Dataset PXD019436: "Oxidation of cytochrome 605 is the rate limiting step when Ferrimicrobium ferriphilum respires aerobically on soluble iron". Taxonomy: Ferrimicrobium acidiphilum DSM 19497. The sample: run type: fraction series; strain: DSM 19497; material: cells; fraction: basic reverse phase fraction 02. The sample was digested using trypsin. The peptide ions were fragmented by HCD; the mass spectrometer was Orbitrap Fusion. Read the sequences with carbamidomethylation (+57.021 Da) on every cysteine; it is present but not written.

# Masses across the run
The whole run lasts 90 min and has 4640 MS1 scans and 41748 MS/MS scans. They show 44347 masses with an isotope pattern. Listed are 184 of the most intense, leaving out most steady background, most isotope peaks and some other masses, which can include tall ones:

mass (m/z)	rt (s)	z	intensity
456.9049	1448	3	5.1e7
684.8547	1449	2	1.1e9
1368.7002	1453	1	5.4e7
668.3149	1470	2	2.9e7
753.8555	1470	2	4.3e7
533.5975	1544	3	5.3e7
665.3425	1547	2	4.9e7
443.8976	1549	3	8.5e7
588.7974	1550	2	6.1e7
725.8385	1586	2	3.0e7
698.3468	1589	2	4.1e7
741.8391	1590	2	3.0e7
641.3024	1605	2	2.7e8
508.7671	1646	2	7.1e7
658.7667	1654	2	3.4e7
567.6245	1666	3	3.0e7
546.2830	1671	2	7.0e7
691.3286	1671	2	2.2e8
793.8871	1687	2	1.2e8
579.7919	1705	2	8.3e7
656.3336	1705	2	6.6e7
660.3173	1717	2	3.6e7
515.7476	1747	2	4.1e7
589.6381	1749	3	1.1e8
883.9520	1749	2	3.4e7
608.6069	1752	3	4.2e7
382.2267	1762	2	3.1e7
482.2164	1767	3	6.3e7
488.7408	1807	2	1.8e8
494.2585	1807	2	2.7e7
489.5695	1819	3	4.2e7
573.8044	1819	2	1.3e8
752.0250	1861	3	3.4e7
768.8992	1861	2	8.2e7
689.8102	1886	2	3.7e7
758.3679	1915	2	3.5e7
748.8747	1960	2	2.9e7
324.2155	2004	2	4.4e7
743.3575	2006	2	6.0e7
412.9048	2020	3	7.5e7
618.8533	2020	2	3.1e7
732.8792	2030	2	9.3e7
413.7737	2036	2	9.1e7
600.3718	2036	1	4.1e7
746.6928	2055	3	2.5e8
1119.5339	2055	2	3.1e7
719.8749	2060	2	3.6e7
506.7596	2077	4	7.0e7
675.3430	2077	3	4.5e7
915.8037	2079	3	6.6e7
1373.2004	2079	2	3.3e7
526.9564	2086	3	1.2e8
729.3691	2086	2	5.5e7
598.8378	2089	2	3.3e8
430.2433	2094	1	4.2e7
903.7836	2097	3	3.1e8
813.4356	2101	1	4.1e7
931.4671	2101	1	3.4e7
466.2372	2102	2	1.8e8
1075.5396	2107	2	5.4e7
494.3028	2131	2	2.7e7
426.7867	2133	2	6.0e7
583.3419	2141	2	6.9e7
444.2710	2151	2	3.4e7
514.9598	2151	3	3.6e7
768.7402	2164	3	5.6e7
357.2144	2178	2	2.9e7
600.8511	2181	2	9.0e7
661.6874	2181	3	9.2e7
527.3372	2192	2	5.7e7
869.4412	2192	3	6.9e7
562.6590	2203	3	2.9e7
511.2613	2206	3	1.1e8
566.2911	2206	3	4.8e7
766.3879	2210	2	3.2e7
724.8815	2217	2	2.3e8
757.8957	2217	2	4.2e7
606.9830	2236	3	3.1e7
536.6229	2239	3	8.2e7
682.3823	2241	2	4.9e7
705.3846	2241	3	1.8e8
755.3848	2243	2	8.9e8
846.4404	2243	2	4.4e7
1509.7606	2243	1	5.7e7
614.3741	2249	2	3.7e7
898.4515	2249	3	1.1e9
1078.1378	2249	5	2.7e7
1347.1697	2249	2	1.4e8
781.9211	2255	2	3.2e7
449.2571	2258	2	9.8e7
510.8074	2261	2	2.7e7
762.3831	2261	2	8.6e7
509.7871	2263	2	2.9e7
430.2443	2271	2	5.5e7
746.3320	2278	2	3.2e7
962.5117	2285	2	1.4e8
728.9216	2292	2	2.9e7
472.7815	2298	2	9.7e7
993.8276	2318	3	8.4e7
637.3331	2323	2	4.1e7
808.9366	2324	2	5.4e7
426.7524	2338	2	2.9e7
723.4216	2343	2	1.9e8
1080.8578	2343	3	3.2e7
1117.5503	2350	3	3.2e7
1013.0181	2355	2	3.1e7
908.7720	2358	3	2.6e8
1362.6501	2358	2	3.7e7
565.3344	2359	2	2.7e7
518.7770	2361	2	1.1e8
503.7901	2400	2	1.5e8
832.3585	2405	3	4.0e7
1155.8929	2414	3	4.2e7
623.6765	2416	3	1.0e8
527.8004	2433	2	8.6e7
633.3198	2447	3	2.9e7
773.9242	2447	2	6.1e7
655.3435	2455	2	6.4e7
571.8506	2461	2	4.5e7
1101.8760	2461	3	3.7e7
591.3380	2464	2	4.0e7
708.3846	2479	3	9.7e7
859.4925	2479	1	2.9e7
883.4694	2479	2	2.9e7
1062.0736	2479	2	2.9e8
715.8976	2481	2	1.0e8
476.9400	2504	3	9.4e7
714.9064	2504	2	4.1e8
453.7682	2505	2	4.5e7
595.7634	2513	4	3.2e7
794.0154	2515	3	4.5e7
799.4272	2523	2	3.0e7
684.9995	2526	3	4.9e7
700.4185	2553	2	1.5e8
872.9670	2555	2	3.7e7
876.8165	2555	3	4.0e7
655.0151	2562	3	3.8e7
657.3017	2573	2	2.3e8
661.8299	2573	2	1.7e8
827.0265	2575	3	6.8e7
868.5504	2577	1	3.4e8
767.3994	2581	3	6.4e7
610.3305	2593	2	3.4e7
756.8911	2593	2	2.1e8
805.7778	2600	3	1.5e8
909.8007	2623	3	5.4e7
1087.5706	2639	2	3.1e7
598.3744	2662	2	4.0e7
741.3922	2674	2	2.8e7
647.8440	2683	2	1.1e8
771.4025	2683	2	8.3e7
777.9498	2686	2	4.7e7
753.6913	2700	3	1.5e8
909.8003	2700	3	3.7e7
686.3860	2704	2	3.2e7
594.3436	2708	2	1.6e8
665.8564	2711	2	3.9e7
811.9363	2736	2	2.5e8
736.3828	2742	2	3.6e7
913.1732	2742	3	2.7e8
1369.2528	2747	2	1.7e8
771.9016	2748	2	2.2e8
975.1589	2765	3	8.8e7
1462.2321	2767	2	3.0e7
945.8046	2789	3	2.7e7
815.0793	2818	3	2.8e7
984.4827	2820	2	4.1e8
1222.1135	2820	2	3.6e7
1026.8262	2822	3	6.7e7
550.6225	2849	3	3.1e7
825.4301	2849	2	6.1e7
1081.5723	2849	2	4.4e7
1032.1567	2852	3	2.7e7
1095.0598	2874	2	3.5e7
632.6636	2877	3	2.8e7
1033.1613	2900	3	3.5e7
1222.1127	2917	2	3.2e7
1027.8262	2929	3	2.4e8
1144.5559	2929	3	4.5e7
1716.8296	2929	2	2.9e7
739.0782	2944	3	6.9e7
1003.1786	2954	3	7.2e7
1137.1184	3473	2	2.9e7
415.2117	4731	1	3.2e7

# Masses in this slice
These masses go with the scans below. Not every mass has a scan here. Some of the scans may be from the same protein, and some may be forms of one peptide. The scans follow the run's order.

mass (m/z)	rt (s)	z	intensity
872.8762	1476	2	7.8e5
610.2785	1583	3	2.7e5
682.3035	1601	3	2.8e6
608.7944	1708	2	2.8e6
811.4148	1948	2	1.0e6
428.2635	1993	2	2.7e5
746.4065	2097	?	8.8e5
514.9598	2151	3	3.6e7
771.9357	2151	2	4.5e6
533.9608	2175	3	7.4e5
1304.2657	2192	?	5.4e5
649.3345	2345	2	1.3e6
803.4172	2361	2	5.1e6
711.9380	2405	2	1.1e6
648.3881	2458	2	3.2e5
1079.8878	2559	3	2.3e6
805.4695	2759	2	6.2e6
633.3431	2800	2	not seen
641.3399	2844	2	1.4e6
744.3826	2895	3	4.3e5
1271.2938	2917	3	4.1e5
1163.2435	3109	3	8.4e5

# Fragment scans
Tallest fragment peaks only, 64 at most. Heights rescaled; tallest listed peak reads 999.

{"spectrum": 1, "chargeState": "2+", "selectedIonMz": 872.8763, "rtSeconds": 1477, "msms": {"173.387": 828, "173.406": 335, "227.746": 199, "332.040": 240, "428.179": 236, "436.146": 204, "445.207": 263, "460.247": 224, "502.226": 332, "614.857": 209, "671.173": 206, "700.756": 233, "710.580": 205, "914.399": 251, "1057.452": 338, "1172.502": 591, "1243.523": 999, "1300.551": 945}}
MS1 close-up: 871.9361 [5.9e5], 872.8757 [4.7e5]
What each peak is: {"y4-NH3+": 428.18, "y4+": 445.21, "y5+": 502.23, "y13-NH3++": 700.76, "b9+": 1057.45, "b10+": 1172.50, "b11+": 1243.52, "b12+": 1300.55}
Proposed peptides:
1. TLICSHSEEDAGPTNN: strong, 90%

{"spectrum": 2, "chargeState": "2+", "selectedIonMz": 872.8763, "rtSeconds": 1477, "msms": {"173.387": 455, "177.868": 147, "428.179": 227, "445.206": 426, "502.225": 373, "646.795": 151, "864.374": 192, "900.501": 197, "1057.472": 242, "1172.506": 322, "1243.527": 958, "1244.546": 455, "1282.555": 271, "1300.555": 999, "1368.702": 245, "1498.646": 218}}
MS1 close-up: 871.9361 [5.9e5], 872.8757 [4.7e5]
The same precursor as scan 1 and at about the same time. The peaks in common include that scan's b9+, b10+, b11+, b12+, y4+ and y5+.
What each peak is: {"y4-NH3+": 428.18, "y4+": 445.21, "y5+": 502.23, "precursor-NH3++": 864.37, "b9+": 1057.47, "b10+": 1172.51, "b11+": 1243.53, "b12-H2O+": 1282.56, "b12+": 1300.56, "b14+": 1498.65}
Proposed peptides:
1. TLICSHSEEDAGPTNN: strong, 90%

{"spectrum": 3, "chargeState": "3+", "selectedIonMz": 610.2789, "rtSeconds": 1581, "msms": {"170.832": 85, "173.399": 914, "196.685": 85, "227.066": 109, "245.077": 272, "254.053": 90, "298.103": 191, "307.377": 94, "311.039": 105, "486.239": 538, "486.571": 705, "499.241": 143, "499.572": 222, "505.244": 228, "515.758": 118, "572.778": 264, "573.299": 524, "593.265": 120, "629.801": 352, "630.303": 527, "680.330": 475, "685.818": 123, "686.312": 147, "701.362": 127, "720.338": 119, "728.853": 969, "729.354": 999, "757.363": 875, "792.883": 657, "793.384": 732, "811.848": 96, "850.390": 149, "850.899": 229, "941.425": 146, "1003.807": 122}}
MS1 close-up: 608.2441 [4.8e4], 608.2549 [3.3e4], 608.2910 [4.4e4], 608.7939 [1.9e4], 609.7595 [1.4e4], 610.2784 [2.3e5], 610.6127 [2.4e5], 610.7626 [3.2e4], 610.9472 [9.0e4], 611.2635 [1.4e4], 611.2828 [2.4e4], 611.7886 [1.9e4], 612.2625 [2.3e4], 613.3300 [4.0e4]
What each peak is: {"b2-H2O+": 227.07, "b2+": 245.08, "b3-H2O+": 298.10, "y13+++": 505.24, "y8++": 515.76, "y9++": 572.78, "y5+": 573.30, "y10++": 629.80, "y10++ iso1": 630.30, "y11++": 680.33, "y12-NH3++": 720.34, "y12++": 728.85, "y12++ iso1": 729.35, "y13++": 757.36, "y14++": 792.88, "y14++ iso1": 793.38, "y15++": 850.39, "y15++ iso1": 850.90}
Proposed peptides:
1. EDAGPTNNWRDPAETR: very strong, 99%

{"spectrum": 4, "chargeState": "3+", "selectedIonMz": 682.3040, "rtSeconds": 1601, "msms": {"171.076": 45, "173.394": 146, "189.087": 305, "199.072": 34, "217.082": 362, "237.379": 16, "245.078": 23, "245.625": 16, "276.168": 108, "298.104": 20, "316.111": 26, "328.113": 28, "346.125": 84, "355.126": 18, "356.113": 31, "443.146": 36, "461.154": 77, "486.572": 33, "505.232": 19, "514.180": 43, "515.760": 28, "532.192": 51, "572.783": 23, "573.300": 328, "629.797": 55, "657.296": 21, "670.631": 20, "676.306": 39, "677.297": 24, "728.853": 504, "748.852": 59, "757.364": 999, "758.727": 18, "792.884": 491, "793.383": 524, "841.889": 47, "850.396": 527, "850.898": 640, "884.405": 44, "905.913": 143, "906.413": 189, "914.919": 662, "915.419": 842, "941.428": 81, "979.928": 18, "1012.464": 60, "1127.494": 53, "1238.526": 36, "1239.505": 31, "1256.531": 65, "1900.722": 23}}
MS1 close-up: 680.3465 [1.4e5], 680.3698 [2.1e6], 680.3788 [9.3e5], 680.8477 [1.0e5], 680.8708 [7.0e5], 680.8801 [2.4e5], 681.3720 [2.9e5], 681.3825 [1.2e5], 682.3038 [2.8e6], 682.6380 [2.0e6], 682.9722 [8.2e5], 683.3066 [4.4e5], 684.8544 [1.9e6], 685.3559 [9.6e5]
Against scan 3, this peptide measures about 216.08 Da heavier. Shared peaks include that scan's y5+, y8++, y9++, y10++, y12++, y13++, y14++ and y15++. Shifted by that mass: that scan's b2+ to 461.15 (b4+ here).
What each peak is: {"a2+": 189.09, "b2-H2O+": 199.07, "b2+": 217.08, "int(ED)": 245.08, "y2+": 276.17, "b3-H2O+": 328.11, "b3+": 346.13, "b4-H2O+": 443.15, "b4+": 461.15, "b5-H2O+": 514.18, "y8++": 515.76, "b5+": 532.19, "y9++": 572.78, "y5+": 573.30, "y10++": 629.80, "precursor-H2O+++": 676.31, "y12++": 728.85, "y13-NH3++": 748.85, "y13++": 757.36, "y14++": 792.88, "y14++ iso1": 793.38, "y15-NH3++": 841.89, "y15++": 850.40, "y15++ iso1": 850.90, "y16-H2O++": 905.91, "y16-NH3++": 906.41, "y16++": 914.92, "y16++ iso1": 915.42}
Proposed peptides:
1. SEEDAGPTNNWRDPAETR: very strong, 99%

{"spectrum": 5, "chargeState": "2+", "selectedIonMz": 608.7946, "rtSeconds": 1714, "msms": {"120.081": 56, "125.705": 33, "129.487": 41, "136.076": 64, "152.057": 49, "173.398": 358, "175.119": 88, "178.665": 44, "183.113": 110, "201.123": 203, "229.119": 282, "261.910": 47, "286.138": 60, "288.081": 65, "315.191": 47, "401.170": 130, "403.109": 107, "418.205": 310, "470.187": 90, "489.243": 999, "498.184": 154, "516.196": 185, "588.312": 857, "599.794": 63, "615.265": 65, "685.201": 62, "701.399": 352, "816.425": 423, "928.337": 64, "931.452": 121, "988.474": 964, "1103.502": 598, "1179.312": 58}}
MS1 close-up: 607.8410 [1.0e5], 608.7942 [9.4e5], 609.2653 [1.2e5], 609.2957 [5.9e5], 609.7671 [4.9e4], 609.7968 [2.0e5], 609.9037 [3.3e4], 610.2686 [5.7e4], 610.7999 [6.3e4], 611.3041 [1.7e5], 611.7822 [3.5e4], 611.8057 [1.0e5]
What each peak is: {"y1+": 175.12, "a2+": 201.12, "b2+": 229.12, "b3+": 286.14, "b4+": 401.17, "int(DGDD)": 403.11, "y4+": 418.21, "y5+": 489.24, "b5-H2O+": 498.18, "b5+": 516.20, "y6+": 588.31, "precursor-H2O++": 599.79, "y7+": 701.40, "y8+": 816.43, "y9+": 931.45, "y10+": 988.47, "y11+": 1103.50}
Proposed peptides:
1. LDGDDLVAGGQ(deam)R: strong, 95%

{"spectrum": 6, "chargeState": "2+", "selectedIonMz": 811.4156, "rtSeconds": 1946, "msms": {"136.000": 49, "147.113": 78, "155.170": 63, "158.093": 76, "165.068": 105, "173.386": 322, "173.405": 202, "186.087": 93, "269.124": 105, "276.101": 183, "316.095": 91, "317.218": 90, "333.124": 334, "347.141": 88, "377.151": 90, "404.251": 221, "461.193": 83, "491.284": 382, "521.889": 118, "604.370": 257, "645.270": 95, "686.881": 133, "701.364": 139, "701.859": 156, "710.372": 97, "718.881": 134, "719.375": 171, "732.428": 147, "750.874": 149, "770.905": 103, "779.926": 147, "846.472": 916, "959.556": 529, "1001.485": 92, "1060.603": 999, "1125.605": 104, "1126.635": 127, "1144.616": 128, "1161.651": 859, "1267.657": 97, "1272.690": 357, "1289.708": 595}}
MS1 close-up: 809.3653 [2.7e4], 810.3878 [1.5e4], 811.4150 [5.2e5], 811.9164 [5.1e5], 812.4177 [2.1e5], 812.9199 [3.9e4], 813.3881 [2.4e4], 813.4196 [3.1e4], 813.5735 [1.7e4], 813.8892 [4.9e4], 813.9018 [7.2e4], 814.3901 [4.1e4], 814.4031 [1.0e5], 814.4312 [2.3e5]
What each peak is: {"y1+": 147.11, "a2+": 158.09, "b2+": 186.09, "b3-CH4SO+": 269.12, "int(M(ox)Q)": 276.10, "b3-NH3+": 316.10, "y3+": 317.22, "b3+": 333.12, "int(AM(ox)Q)": 347.14, "int(M(ox)QT)": 377.15, "y4+": 404.25, "y5+": 491.28, "y6+": 604.37, "b6-H2O+": 645.27, "y13-CH4SO++": 686.88, "y13++": 718.88, "y7+": 732.43, "y8+": 846.47, "y9+": 959.56, "y10+": 1060.60, "y11-NH3+": 1144.62, "y11+": 1161.65, "y12-NH3+": 1272.69, "y12+": 1289.71}
Proposed peptides:
1. NAM(ox)QTTINQLSSGLK: very strong, 99%

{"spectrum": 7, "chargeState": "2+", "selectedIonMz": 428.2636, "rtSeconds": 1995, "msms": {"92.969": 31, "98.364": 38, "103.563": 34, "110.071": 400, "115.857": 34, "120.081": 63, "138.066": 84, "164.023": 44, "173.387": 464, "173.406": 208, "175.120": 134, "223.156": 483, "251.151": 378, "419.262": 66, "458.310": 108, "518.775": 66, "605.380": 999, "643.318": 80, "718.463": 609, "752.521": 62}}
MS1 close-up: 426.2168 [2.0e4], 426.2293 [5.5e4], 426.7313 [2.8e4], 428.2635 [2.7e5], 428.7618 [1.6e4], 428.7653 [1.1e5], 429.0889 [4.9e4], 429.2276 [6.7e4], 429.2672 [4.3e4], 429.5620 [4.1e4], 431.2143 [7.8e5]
What each peak is: {"immonium H": 110.07, "immonium F": 120.08, "y1+": 175.12, "a2+": 223.16, "b2+": 251.15, "precursor-H2O++": 419.26, "y4+": 458.31, "y5+": 605.38, "y6+": 718.46}
Proposed peptides:
1. HLFVALR: very strong, 99%

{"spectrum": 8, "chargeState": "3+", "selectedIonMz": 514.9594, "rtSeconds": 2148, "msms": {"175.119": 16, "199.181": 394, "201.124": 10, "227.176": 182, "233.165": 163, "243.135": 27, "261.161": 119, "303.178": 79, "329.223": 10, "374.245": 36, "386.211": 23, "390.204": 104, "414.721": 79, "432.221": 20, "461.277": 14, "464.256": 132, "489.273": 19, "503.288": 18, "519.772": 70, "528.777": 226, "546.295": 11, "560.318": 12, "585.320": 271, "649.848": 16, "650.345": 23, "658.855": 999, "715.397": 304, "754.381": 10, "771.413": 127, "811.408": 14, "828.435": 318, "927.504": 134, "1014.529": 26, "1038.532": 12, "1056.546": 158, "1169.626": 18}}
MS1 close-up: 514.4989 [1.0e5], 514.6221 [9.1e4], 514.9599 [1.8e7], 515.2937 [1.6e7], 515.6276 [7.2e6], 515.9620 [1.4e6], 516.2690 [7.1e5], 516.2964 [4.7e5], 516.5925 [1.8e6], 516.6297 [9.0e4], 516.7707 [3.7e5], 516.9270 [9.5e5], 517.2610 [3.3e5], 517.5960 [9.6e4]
What each peak is: {"y1+": 175.12, "a2+": 199.18, "b2+": 227.18, "int(LF-CO)": 233.17, "int(IE)": 243.14, "int(LF)": 261.16, "y2+": 303.18, "b3+": 374.25, "y6++": 386.21, "int(FIE)": 390.20, "y7++": 414.72, "y3+": 432.22, "y8++": 464.26, "int(FIEV)": 489.27, "int(LFIE)": 503.29, "y9-H2O++": 519.77, "y9++": 528.78, "y4+": 560.32, "y10++": 585.32, "y11-H2O++": 649.85, "y11-NH3++": 650.35, "y11++": 658.86, "y12++": 715.40, "y6-NH3+": 754.38, "y6+": 771.41, "y7-NH3+": 811.41, "y7+": 828.44, "y8+": 927.50, "y9-H2O+": 1038.53, "y9+": 1056.55, "y10+": 1169.63}
Proposed peptides:
1. ILFIEVGPNKEQR: very strong, 99%

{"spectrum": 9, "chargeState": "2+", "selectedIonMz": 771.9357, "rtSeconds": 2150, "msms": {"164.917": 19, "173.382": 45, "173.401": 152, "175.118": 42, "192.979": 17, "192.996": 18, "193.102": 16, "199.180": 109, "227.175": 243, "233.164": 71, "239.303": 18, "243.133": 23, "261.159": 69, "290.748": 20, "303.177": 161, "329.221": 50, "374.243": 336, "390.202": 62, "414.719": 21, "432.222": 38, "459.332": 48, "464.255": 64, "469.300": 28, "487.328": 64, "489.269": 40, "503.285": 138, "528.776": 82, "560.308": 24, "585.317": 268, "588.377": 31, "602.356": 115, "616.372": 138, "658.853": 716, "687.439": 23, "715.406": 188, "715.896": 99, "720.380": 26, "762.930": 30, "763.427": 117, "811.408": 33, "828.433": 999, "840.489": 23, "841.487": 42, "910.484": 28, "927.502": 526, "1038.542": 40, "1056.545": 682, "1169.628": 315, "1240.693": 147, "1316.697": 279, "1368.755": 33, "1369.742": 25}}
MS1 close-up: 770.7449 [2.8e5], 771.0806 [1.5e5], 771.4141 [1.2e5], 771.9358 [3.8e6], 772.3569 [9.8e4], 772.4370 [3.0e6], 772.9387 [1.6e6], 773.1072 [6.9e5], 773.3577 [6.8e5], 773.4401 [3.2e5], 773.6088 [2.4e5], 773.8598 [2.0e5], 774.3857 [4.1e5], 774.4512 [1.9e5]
The same neutral mass as scan 8, at another charge and at about the same time. The peaks in common include that scan's y7++, y8+, y8++, y9+, y9++, y10+, y10++ and y11++.
What each peak is: {"y1+": 175.12, "a2+": 199.18, "b2+": 227.18, "int(LF-CO)": 233.16, "int(IE)": 243.13, "int(LF)": 261.16, "y2+": 303.18, "b3+": 374.24, "int(FIE)": 390.20, "y7++": 414.72, "y3+": 432.22, "a4+": 459.33, "y8++": 464.26, "b4+": 487.33, "int(FIEV)": 489.27, "int(LFIE)": 503.29, "y9++": 528.78, "y10++": 585.32, "a5+": 588.38, "b5+": 616.37, "y11++": 658.85, "precursor-H2O++": 762.93, "precursor-NH3++": 763.43, "y7-NH3+": 811.41, "y7+": 828.43, "y8+": 927.50, "y9-H2O+": 1038.54, "y9+": 1056.55, "y10+": 1169.63, "b11+": 1240.69, "y11+": 1316.70, "b12+": 1368.76}
Proposed peptides:
1. ILFIEVGPNKEQR: very strong, 99%

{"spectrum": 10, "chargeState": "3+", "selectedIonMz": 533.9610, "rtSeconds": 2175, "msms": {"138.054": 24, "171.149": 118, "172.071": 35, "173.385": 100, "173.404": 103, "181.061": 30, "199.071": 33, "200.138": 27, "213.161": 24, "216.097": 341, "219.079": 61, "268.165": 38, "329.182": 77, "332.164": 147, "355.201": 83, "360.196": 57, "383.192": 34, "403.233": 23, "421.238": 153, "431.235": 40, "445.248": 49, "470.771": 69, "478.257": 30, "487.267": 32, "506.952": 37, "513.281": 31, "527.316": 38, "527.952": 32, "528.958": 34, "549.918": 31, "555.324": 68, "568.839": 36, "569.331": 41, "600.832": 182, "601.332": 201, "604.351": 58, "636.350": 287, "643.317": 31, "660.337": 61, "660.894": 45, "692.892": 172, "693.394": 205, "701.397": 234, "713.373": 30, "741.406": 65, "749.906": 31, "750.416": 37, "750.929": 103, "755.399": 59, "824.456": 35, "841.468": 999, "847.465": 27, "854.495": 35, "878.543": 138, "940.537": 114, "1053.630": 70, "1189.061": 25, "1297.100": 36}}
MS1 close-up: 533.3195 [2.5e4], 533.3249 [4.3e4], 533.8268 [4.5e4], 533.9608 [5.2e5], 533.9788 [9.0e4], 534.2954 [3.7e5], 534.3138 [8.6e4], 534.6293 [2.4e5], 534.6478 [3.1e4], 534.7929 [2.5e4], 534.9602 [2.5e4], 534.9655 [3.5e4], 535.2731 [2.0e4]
What each peak is: {"b2-NH3+": 199.07, "int(LV)": 213.16, "b2+": 216.10, "int(AM(ox))": 219.08, "b3+": 329.18, "int(LAM(ox))": 332.16, "int(M(ox)LV)": 360.20, "b4-NH3+": 383.19, "y7++": 421.24, "int(AM(ox)LV)": 431.24, "int(LAM(ox)L)": 445.25, "y8++": 470.77, "y4+": 487.27, "y9++": 527.32, "precursor-H2O+++": 527.95, "y10++": 600.83, "y10++ iso1": 601.33, "y11-CH4SO++": 604.35, "y11++": 636.35, "b6-NH3+": 643.32, "b6+": 660.34, "y12-CH4SO++": 660.89, "y12++": 692.89, "y12++ iso1": 693.39, "y13++": 749.91, "y7+": 841.47, "y8+": 940.54, "y9+": 1053.63}
Proposed peptides:
1. TNLAM(ox)LVPTRPGWK: very strong, 99%

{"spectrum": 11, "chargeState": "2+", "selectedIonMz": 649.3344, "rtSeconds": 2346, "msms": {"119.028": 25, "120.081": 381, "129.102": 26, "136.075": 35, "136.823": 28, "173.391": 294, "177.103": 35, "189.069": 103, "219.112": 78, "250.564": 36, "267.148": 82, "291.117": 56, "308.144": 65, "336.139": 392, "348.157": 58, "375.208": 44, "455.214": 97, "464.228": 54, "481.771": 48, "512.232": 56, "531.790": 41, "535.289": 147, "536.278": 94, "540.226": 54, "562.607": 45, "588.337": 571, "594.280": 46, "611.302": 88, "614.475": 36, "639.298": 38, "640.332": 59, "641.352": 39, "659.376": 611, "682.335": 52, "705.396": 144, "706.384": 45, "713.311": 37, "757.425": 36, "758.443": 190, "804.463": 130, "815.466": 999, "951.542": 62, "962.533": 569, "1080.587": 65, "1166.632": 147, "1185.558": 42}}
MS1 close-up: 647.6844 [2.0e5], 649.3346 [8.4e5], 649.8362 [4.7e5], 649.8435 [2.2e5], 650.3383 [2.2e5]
What each peak is: {"immonium F": 120.08, "y1-H2O+": 129.10, "b2+": 189.07, "a3+": 308.14, "b3+": 336.14, "y10++": 481.77, "a5+": 512.23, "b5+": 540.23, "y6+": 588.34, "a6+": 611.30, "b6+": 639.30, "precursor-H2O++": 640.33, "y7+": 659.38, "y8+": 758.44, "y9+": 815.47, "y10+": 962.53, "y12+": 1166.63}
Proposed peptides:
1. MGFFGVAPGTSVK: very strong, 99%

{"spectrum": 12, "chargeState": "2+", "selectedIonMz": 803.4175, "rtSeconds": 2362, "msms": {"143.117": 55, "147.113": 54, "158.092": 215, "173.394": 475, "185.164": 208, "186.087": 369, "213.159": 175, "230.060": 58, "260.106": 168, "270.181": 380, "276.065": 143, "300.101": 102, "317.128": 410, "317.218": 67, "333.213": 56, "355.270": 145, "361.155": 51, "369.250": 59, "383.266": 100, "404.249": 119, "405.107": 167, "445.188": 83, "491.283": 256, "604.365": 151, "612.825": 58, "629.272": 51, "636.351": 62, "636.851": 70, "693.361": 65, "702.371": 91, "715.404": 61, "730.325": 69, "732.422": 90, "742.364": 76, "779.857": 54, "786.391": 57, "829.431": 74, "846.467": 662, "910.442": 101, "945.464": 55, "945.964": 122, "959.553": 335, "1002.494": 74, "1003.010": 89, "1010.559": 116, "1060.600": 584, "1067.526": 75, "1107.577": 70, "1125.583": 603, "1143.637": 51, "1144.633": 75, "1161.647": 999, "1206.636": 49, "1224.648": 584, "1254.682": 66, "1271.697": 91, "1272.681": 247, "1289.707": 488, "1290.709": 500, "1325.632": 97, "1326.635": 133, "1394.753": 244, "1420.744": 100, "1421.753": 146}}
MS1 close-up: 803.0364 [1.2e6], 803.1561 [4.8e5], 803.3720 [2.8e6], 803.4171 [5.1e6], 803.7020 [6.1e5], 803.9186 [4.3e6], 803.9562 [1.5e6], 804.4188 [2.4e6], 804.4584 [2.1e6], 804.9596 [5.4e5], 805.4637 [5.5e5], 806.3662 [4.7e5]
Compared with scan 6, the neutral mass is about 16.00 Da lighter. The peaks in common include that scan's y5+, y6+, y7+, y8+, y9+, y10+, y11+ and y12+. Moved by the same mass: scan 6's b3+ to 317.13.
What each peak is: {"y1+": 147.11, "a2+": 158.09, "b2+": 186.09, "int(MQ)": 260.11, "b3-NH3+": 300.10, "b3+": 317.13, "y3+": 317.22, "int(MQT)": 361.16, "y4+": 404.25, "b4+": 445.19, "y5+": 491.28, "y6+": 604.37, "b6-H2O+": 629.27, "y12-H2O++": 636.35, "y12-H2O++ iso1": 636.85, "y7-NH3+": 715.40, "y7+": 732.42, "y8+": 846.47, "y9+": 959.55, "y10+": 1060.60, "y11-H2O+": 1143.64, "y11+": 1161.65, "y12-H2O+": 1271.70, "y12-NH3+": 1272.68, "y12+": 1289.71, "y12+ iso1": 1290.71, "y13+": 1420.74, "y13+ iso1": 1421.75}
Proposed peptides:
1. NAMQTTINQLSSGLK: very strong, 99%

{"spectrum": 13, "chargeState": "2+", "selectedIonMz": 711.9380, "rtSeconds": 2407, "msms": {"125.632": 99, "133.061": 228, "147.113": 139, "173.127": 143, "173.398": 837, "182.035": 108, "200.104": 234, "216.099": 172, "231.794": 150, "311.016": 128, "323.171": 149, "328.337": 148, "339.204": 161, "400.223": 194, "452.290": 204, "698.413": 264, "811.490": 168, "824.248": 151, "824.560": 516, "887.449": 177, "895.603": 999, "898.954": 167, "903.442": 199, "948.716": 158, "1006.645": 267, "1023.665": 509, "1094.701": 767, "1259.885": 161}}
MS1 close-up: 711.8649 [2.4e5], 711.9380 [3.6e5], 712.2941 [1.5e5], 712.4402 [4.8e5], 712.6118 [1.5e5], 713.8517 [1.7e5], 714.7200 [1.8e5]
What each peak is: {"y1+": 147.11, "a2+": 173.13, "int(QA)": 200.10, "int(SQ)": 216.10, "int(LPQ)": 339.20, "b4+": 400.22, "int(LPQL)": 452.29, "y7+": 824.56, "y8+": 895.60, "y9-NH3+": 1006.65, "y9+": 1023.67, "y10+": 1094.70}
Proposed peptides:
1. LSQAQALPQLILK: strong, 90%

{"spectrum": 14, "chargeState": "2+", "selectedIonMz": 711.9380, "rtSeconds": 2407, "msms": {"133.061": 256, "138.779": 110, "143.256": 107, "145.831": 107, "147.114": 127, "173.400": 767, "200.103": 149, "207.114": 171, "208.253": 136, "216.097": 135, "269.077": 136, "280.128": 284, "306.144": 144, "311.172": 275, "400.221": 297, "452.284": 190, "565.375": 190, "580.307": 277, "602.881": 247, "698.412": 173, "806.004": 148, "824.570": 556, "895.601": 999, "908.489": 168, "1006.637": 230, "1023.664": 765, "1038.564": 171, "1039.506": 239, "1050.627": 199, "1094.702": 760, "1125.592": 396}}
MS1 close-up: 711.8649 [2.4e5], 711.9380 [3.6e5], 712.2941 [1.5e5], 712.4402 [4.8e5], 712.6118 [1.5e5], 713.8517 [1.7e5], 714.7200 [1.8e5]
Same precursor as scan 13 and at about the same time. Recurring here: that scan's b4+, y1+, y7+, y8+, y9+ and y10+.
What each peak is: {"y1+": 147.11, "int(QA)": 200.10, "b3-H2O+": 311.17, "b4+": 400.22, "int(PQLIL)": 565.38, "y7+": 824.57, "y8+": 895.60, "y9-NH3+": 1006.64, "y9+": 1023.66, "y10+": 1094.70}
Proposed peptides:
1. LSQAQALPQLILK: strong, 90%

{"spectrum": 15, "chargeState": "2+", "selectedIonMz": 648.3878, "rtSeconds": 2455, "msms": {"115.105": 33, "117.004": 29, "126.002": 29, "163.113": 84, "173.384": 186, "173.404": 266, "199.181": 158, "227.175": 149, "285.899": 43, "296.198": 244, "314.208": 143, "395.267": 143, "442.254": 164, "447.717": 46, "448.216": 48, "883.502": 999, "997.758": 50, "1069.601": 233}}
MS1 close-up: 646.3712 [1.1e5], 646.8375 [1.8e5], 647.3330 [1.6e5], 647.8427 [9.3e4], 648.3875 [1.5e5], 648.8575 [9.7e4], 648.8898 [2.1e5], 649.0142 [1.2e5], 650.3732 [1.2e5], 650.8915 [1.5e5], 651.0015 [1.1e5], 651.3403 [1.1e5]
What each peak is: {"a2+": 199.18, "b2+": 227.18, "b3-H2O+": 296.20, "b3+": 314.21, "b4-H2O+": 395.27, "y9++": 442.25, "y9+": 883.50, "y11+": 1069.60}
Proposed peptides:
1. ILSVPVGDGLLGR: strong, 85%
2. none of these: very weak, 15%

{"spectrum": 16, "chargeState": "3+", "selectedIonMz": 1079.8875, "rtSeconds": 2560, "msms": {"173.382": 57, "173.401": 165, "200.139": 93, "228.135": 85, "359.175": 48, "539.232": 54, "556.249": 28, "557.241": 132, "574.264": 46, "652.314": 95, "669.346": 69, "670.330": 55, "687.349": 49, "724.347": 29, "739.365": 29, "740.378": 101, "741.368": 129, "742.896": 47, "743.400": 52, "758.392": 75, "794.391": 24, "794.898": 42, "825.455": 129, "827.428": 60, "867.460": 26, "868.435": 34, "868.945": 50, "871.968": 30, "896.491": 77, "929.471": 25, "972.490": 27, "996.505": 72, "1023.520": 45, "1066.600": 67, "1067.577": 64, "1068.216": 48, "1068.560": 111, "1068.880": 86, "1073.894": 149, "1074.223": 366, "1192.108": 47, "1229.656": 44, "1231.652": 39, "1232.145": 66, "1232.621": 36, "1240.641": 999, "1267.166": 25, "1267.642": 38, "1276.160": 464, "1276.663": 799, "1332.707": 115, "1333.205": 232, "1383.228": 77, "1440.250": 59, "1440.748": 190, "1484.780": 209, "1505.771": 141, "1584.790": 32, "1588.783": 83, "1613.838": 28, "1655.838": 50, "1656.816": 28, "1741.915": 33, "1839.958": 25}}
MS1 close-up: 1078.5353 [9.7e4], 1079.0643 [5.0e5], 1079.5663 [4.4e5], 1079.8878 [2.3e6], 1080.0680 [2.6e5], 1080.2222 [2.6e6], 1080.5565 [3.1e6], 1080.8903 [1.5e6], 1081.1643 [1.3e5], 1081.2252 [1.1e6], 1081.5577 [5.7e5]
What each peak is: {"a2+": 200.14, "b2+": 228.14, "b3+": 359.18, "b5-H2O+": 556.25, "b5-NH3+": 557.24, "b5+": 574.26, "b6-H2O+": 669.35, "b6-NH3+": 670.33, "b6+": 687.35, "b7-H2O+": 740.38, "b7-NH3+": 741.37, "y14++": 742.90, "y14++ iso1": 743.40, "b7+": 758.39, "y7+": 825.46, "b16-H2O++": 868.44, "b16-NH3++": 868.95, "y8+": 896.49, "y18++": 972.49, "b19-NH3++": 996.51, "y10+": 1066.60, "precursor-H2O+++": 1073.89, "precursor-NH3+++": 1074.22, "y22++": 1192.11, "y11+": 1229.66, "y23-H2O++": 1231.65, "y23-NH3++": 1232.15, "y23++": 1240.64, "y24-H2O++": 1267.17, "y24-NH3++": 1267.64, "y24++": 1276.16, "b12-H2O+": 1276.66, "y25++": 1332.71, "y25++ iso1": 1333.21, "y26++": 1383.23, "y27++": 1440.25, "y27++ iso1": 1440.75, "y14+": 1484.78, "y28++": 1505.77, "y15+": 1613.84, "y16+": 1741.92}
Proposed peptides:
1. QVMNTIAPPQLTSDKEPGTYGIAPSLYFAK: very strong, 99%

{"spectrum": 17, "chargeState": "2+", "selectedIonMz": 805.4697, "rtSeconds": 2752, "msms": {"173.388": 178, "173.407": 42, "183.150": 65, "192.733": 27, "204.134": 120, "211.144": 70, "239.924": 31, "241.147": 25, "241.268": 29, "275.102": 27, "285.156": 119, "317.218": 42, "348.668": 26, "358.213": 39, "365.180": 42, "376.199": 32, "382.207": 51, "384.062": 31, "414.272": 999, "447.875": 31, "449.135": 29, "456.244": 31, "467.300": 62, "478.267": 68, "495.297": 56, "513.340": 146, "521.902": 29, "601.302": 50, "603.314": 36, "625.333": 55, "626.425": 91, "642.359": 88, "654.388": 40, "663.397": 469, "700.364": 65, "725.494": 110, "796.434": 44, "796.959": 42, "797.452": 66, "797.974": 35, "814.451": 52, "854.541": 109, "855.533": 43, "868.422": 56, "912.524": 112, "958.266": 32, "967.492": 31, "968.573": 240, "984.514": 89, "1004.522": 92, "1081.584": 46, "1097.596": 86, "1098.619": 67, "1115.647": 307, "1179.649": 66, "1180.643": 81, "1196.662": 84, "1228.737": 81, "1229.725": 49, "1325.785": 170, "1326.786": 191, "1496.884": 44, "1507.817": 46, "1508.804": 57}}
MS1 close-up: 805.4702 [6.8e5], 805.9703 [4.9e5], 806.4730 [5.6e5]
What each peak is: {"int(PL-CO)": 183.15, "y2+": 204.13, "int(PL)": 211.14, "b3+": 285.16, "y3+": 317.22, "int(PLF)": 358.21, "b4-NH3+": 365.18, "b4+": 382.21, "y4+": 414.27, "int(NEVI)": 456.24, "a5+": 467.30, "b5-NH3+": 478.27, "b5+": 495.30, "y5+": 513.34, "int(PLFNE)": 601.30, "b6-NH3+": 625.33, "y6+": 626.43, "b6+": 642.36, "y12-H2O++": 654.39, "y12++": 663.40, "int(PLFNEV)": 700.36, "y7+": 725.49, "precursor-NH3++": 796.96, "y8+": 854.54, "b8-NH3+": 868.42, "b9-NH3+": 967.49, "y9+": 968.57, "b9+": 984.51, "b10+": 1097.60, "y10-NH3+": 1098.62, "y10+": 1115.65, "b11-NH3+": 1179.65, "b11-NH3+ iso1": 1180.64, "b11+": 1196.66, "y11+": 1228.74, "y12+": 1325.79, "y12+ iso1": 1326.79}
Proposed peptides:
1. LGNPLFNEVIVPIGK: very strong, 99%

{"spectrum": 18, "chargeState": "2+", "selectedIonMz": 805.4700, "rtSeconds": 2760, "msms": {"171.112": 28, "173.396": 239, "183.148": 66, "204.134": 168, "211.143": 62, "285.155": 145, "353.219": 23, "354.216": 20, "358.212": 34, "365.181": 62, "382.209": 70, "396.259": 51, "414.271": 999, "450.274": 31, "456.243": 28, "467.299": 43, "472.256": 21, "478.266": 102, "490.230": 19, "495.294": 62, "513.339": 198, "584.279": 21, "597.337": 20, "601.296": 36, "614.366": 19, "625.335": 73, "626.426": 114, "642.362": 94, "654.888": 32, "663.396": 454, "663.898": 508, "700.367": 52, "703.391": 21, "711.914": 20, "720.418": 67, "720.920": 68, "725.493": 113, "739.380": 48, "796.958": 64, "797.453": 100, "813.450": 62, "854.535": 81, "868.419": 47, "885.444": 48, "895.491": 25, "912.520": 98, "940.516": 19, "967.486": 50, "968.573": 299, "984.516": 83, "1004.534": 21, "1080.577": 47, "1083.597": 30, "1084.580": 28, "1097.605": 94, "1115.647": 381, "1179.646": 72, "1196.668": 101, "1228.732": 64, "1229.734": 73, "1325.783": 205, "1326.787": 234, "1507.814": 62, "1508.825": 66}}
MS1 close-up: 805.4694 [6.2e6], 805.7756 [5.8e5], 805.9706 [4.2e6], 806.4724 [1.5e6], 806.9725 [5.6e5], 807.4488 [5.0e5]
The same precursor as scan 17 and at about the same time. The peaks in common include scan 17's y6+, y7+, y8+, y9+, y10+, y11+, y12+ and y12++.
What each peak is: {"b2+": 171.11, "int(PL-CO)": 183.15, "y2+": 204.13, "int(PL)": 211.14, "b3+": 285.16, "a4+": 354.22, "int(PLF)": 358.21, "b4-NH3+": 365.18, "b4+": 382.21, "y4-H2O+": 396.26, "y4+": 414.27, "int(NEVI)": 456.24, "a5+": 467.30, "int(NPLF)": 472.26, "b5-NH3+": 478.27, "int(FNEV)": 490.23, "b5+": 495.29, "y5+": 513.34, "int(PLFNE)": 601.30, "a6+": 614.37, "b6-NH3+": 625.34, "y6+": 626.43, "b6+": 642.36, "y12-NH3++": 654.89, "y12++": 663.40, "y12++ iso1": 663.90, "int(PLFNEV)": 700.37, "y13++": 720.42, "y13++ iso1": 720.92, "y7+": 725.49, "b7-NH3+": 739.38, "precursor-NH3++": 796.96, "precursor-NH3++ iso1": 797.45, "y8+": 854.54, "b8-NH3+": 868.42, "b8+": 885.44, "b9-NH3+": 967.49, "y9+": 968.57, "b9+": 984.52, "b10-NH3+": 1080.58, "b10+": 1097.61, "y10+": 1115.65, "b11-NH3+": 1179.65, "b11+": 1196.67, "y11+": 1228.73, "y11+ iso1": 1229.73, "y12+": 1325.78, "y12+ iso1": 1326.79}
Proposed peptides:
1. LGNPLFNEVIVPIGK: very strong, 99%

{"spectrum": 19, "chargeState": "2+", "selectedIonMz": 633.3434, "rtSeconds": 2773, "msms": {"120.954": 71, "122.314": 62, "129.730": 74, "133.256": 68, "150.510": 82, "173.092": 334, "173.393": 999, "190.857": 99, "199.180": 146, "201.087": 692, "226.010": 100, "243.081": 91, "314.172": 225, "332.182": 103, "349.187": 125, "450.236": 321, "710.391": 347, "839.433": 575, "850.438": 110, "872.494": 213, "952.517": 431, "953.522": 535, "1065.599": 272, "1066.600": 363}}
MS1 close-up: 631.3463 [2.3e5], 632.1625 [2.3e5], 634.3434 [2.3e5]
What each peak is: {"a2+": 173.09, "b2+": 201.09, "b3+": 314.17, "y2+": 349.19, "y3+": 450.24, "y5+": 710.39, "y6+": 839.43, "y7+": 952.52, "y8+": 1065.60}
Proposed peptides:
1. AEIIEFLTW(ox)K: moderate, 75%
2. none of these: very weak, 25%

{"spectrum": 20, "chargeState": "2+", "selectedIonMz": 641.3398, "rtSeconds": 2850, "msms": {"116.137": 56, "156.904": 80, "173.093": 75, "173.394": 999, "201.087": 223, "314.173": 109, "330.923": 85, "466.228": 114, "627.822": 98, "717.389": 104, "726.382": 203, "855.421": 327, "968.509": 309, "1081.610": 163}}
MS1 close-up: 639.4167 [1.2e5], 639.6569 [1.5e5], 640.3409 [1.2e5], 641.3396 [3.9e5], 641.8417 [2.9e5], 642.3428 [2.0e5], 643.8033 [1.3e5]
What each peak is: {"a2+": 173.09, "b2+": 201.09, "b3+": 314.17, "y3+": 466.23, "y5+": 726.38, "y6+": 855.42, "y7+": 968.51, "y8+": 1081.61}
Proposed peptides:
1. AEIIEFLTW(diox)K: strong, 85%
2. none of these: very weak, 15%

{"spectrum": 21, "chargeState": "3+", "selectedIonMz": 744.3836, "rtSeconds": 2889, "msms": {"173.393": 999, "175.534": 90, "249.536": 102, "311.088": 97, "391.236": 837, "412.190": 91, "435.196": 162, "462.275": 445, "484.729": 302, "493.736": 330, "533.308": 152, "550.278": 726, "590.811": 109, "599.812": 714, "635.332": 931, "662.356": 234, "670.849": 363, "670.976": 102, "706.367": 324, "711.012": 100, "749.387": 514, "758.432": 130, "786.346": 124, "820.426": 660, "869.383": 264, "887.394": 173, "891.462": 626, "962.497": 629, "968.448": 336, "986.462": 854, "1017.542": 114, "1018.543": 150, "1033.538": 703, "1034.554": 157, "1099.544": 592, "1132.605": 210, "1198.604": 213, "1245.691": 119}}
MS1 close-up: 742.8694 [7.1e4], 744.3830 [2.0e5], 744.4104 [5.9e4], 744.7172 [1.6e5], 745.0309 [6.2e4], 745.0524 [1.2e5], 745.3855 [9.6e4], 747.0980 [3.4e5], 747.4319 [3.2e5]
What each peak is: {"y3+": 391.24, "b8-H2O++": 435.20, "y4+": 462.28, "b9-H2O++": 484.73, "b9++": 493.74, "y5+": 533.31, "b10++": 550.28, "b11-H2O++": 590.81, "b11++": 599.81, "b12++": 635.33, "y6+": 662.36, "b13++": 670.85, "b14++": 706.37, "y7+": 749.39, "b7+": 786.35, "y8+": 820.43, "b8-H2O+": 869.38, "b8+": 887.39, "y9+": 891.46, "y10+": 962.50, "b9-H2O+": 968.45, "b9+": 986.46, "y11+": 1033.54, "b10+": 1099.54, "y12+": 1132.61, "y13+": 1245.69}
Proposed peptides:
1. DHGALEYTVIVAAAASEAAPFK: very strong, 99%

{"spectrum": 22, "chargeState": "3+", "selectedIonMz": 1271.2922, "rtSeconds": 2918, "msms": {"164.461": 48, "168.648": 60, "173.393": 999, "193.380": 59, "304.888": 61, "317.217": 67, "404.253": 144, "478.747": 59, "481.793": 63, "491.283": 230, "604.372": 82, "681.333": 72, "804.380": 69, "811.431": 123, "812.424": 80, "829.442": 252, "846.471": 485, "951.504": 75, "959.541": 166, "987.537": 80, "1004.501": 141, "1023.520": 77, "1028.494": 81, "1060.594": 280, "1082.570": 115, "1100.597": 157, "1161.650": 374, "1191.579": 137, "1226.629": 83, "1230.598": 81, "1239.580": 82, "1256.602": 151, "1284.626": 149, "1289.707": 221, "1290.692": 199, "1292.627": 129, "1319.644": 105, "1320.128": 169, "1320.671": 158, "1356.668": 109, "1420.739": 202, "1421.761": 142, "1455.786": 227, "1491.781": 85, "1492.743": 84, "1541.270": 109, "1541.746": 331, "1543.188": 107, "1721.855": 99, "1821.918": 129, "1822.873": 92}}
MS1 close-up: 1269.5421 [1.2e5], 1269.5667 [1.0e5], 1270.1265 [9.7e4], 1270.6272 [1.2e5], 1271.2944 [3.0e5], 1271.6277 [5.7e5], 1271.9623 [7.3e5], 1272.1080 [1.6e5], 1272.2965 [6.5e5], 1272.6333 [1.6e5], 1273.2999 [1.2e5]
What each peak is: {"y3+": 317.22, "y4+": 404.25, "y5+": 491.28, "y6+": 604.37, "b8-H2O+": 811.43, "b8-NH3+": 812.42, "b8+": 829.44, "y8+": 846.47, "y9+": 959.54, "y19++": 1004.50, "y10+": 1060.59, "b11-H2O+": 1082.57, "b11+": 1100.60, "y11+": 1161.65, "y23++": 1256.60, "y12+": 1289.71, "y25++": 1356.67, "y13+": 1420.74, "y14+": 1491.78, "y16+": 1721.86, "y17+": 1822.87}
Proposed peptides:
1. SLSVNTNISAIEAYNNLNATN(deam)N(deam)AMQTTINQLSSGLK: very weak, 25%
2. SLSVNTNISAIEAYNN(deam)LNATN(deam)NAMQTTINQLSSGLK: very weak, 10%
3. SLSVNTNISAIEAYN(deam)NLNATN(deam)NAMQTTINQLSSGLK: very weak, 10%
4. SLSVNTNISAIEAYNNLN(deam)ATN(deam)NAMQTTINQLSSGLK: very weak, 5%
5. none of these: weak, 50%
These differ only in where the modification sits.

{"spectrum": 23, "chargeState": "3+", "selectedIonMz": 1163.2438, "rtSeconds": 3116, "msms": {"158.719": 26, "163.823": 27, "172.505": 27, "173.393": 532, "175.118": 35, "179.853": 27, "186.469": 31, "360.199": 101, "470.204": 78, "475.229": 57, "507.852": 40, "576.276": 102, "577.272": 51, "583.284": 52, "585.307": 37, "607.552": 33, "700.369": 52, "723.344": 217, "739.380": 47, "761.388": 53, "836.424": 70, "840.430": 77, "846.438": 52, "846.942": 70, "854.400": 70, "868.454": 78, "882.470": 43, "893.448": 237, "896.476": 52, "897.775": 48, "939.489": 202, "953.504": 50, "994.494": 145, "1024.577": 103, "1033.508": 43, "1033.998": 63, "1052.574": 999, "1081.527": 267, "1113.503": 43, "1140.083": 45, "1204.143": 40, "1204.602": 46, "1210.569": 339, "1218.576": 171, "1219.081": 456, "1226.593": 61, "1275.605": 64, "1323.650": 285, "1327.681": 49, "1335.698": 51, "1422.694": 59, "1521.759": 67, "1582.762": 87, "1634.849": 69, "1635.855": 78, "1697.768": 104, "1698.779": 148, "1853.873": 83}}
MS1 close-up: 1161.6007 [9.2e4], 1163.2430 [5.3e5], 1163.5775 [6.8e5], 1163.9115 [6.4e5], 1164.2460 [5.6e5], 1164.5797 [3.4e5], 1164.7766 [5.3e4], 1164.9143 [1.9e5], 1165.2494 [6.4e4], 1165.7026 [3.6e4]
What each peak is: {"y1+": 175.12, "y3+": 360.20, "int(PWGE)": 470.20, "y4+": 475.23, "y5+": 576.28, "int(PWGEL)": 583.28, "b6+": 700.37, "y6+": 723.34, "b14++": 761.39, "y7+": 836.42, "b16++": 846.44, "b16++ iso1": 846.94, "b8+": 868.45, "y8+": 893.45, "b9+": 939.49, "b18++": 953.50, "y9+": 994.49, "a10+": 1024.58, "b19++": 1033.51, "b10+": 1052.57, "y10+": 1081.53, "y11+": 1210.57, "y22++": 1218.58, "y22++ iso1": 1219.08, "y12+": 1323.65, "b12+": 1335.70, "b14+": 1521.76, "y14+": 1582.76, "b15+": 1634.85, "b15+ iso1": 1635.86, "y15+": 1697.77, "y15+ iso1": 1698.78, "y17+": 1853.87}
Proposed peptides:
1. VLSERDPAALPWGELGVDCVIESTGIFTDGQR: very strong, 99%

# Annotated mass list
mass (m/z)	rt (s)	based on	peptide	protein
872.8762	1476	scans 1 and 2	TLICSHSEEDAGPTNN	pckG
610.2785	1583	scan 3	EDAGPTNNWRDPAETR	pckG
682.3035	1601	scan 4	SEEDAGPTNNWRDPAETR	pckG
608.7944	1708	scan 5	LDGDDLVAGGQ(deam)R	gap2
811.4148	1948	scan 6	NAM(ox)QTTINQLSSGLK	hag
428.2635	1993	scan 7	HLFVALR	Bacterial membrane protein YfhO (A0A0D8FVE5)
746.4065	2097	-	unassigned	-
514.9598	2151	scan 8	ILFIEVGPNKEQR	ATP-binding protein (A0A0D8FTV0)
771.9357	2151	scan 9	ILFIEVGPNKEQR	ATP-binding protein (A0A0D8FTV0)
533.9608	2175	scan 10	TNLAM(ox)LVPTRPGWK	pckG
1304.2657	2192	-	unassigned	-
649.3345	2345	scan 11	MGFFGVAPGTSVK	pckG
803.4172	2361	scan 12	NAMQTTINQLSSGLK	hag
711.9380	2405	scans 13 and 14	LSQAQALPQLILK	hag
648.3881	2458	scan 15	ILSVPVGDGLLGR	atpA
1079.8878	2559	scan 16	QVMNTIAPPQLTSDKEPGTYGIAPSLYFAK	Bacterial membrane protein YfhO (A0A0D8FVE5)
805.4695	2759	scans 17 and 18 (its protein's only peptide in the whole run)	LGNPLFNEVIVPIGK	DUF4331 domain-containing protein (A0A0D8FVY5) (rests on one peptide)
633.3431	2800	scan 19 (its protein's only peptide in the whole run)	AEIIEFLTW(ox)K (uncertain)	SnoaL-like domain protein (A0A0D8FV33), if the peptide is right (rests on one peptide)
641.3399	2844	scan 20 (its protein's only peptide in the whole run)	AEIIEFLTW(diox)K	SnoaL-like domain protein (A0A0D8FV33) (rests on one peptide)
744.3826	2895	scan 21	DHGALEYTVIVAAAASEAAPFK	atpA
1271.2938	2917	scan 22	SLSVNTNISAIEAYNNLNATN(deam)N(deam)AMQTTINQLSSGLK (only a guess)	hag, if the peptide is right
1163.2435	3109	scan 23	VLSERDPAALPWGELGVDCVIESTGIFTDGQR	gap2

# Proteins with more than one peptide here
- Scans 1, 2, 3, 4, 10 and 11: 5 peptides of Phosphoenolpyruvate carboxykinase [GTP] (pckG, A0A0D8FW99). These scans cover residues 75-98, 265-278 and 304-316 of its 591 residues.
- Scans 5 and 23: 2 peptides of Glyceraldehyde-3-phosphate dehydrogenase 2 (gap2, A0A0D8FX59). These scans cover residues 61-72 and 75-106 of its 343 residues.
- Scans 6, 12, 13 and 14: 2 peptides of Flagellin (hag, A0A0D8FYD3). These scans cover residues 23-37 and 262-274 of its 277 residues. Scan 22 may belong here too.
- Scans 7 and 16: 2 peptides of Bacterial membrane protein YfhO (FEAC_09650, A0A0D8FVE5). These scans cover residues 540-569 and 573-579 of its 816 residues.
- Scans 15 and 21: 2 peptides of ATP synthase subunit alpha (atpA, A0A0D8FX63). These scans cover residues 98-110 and 218-239 of its 508 residues.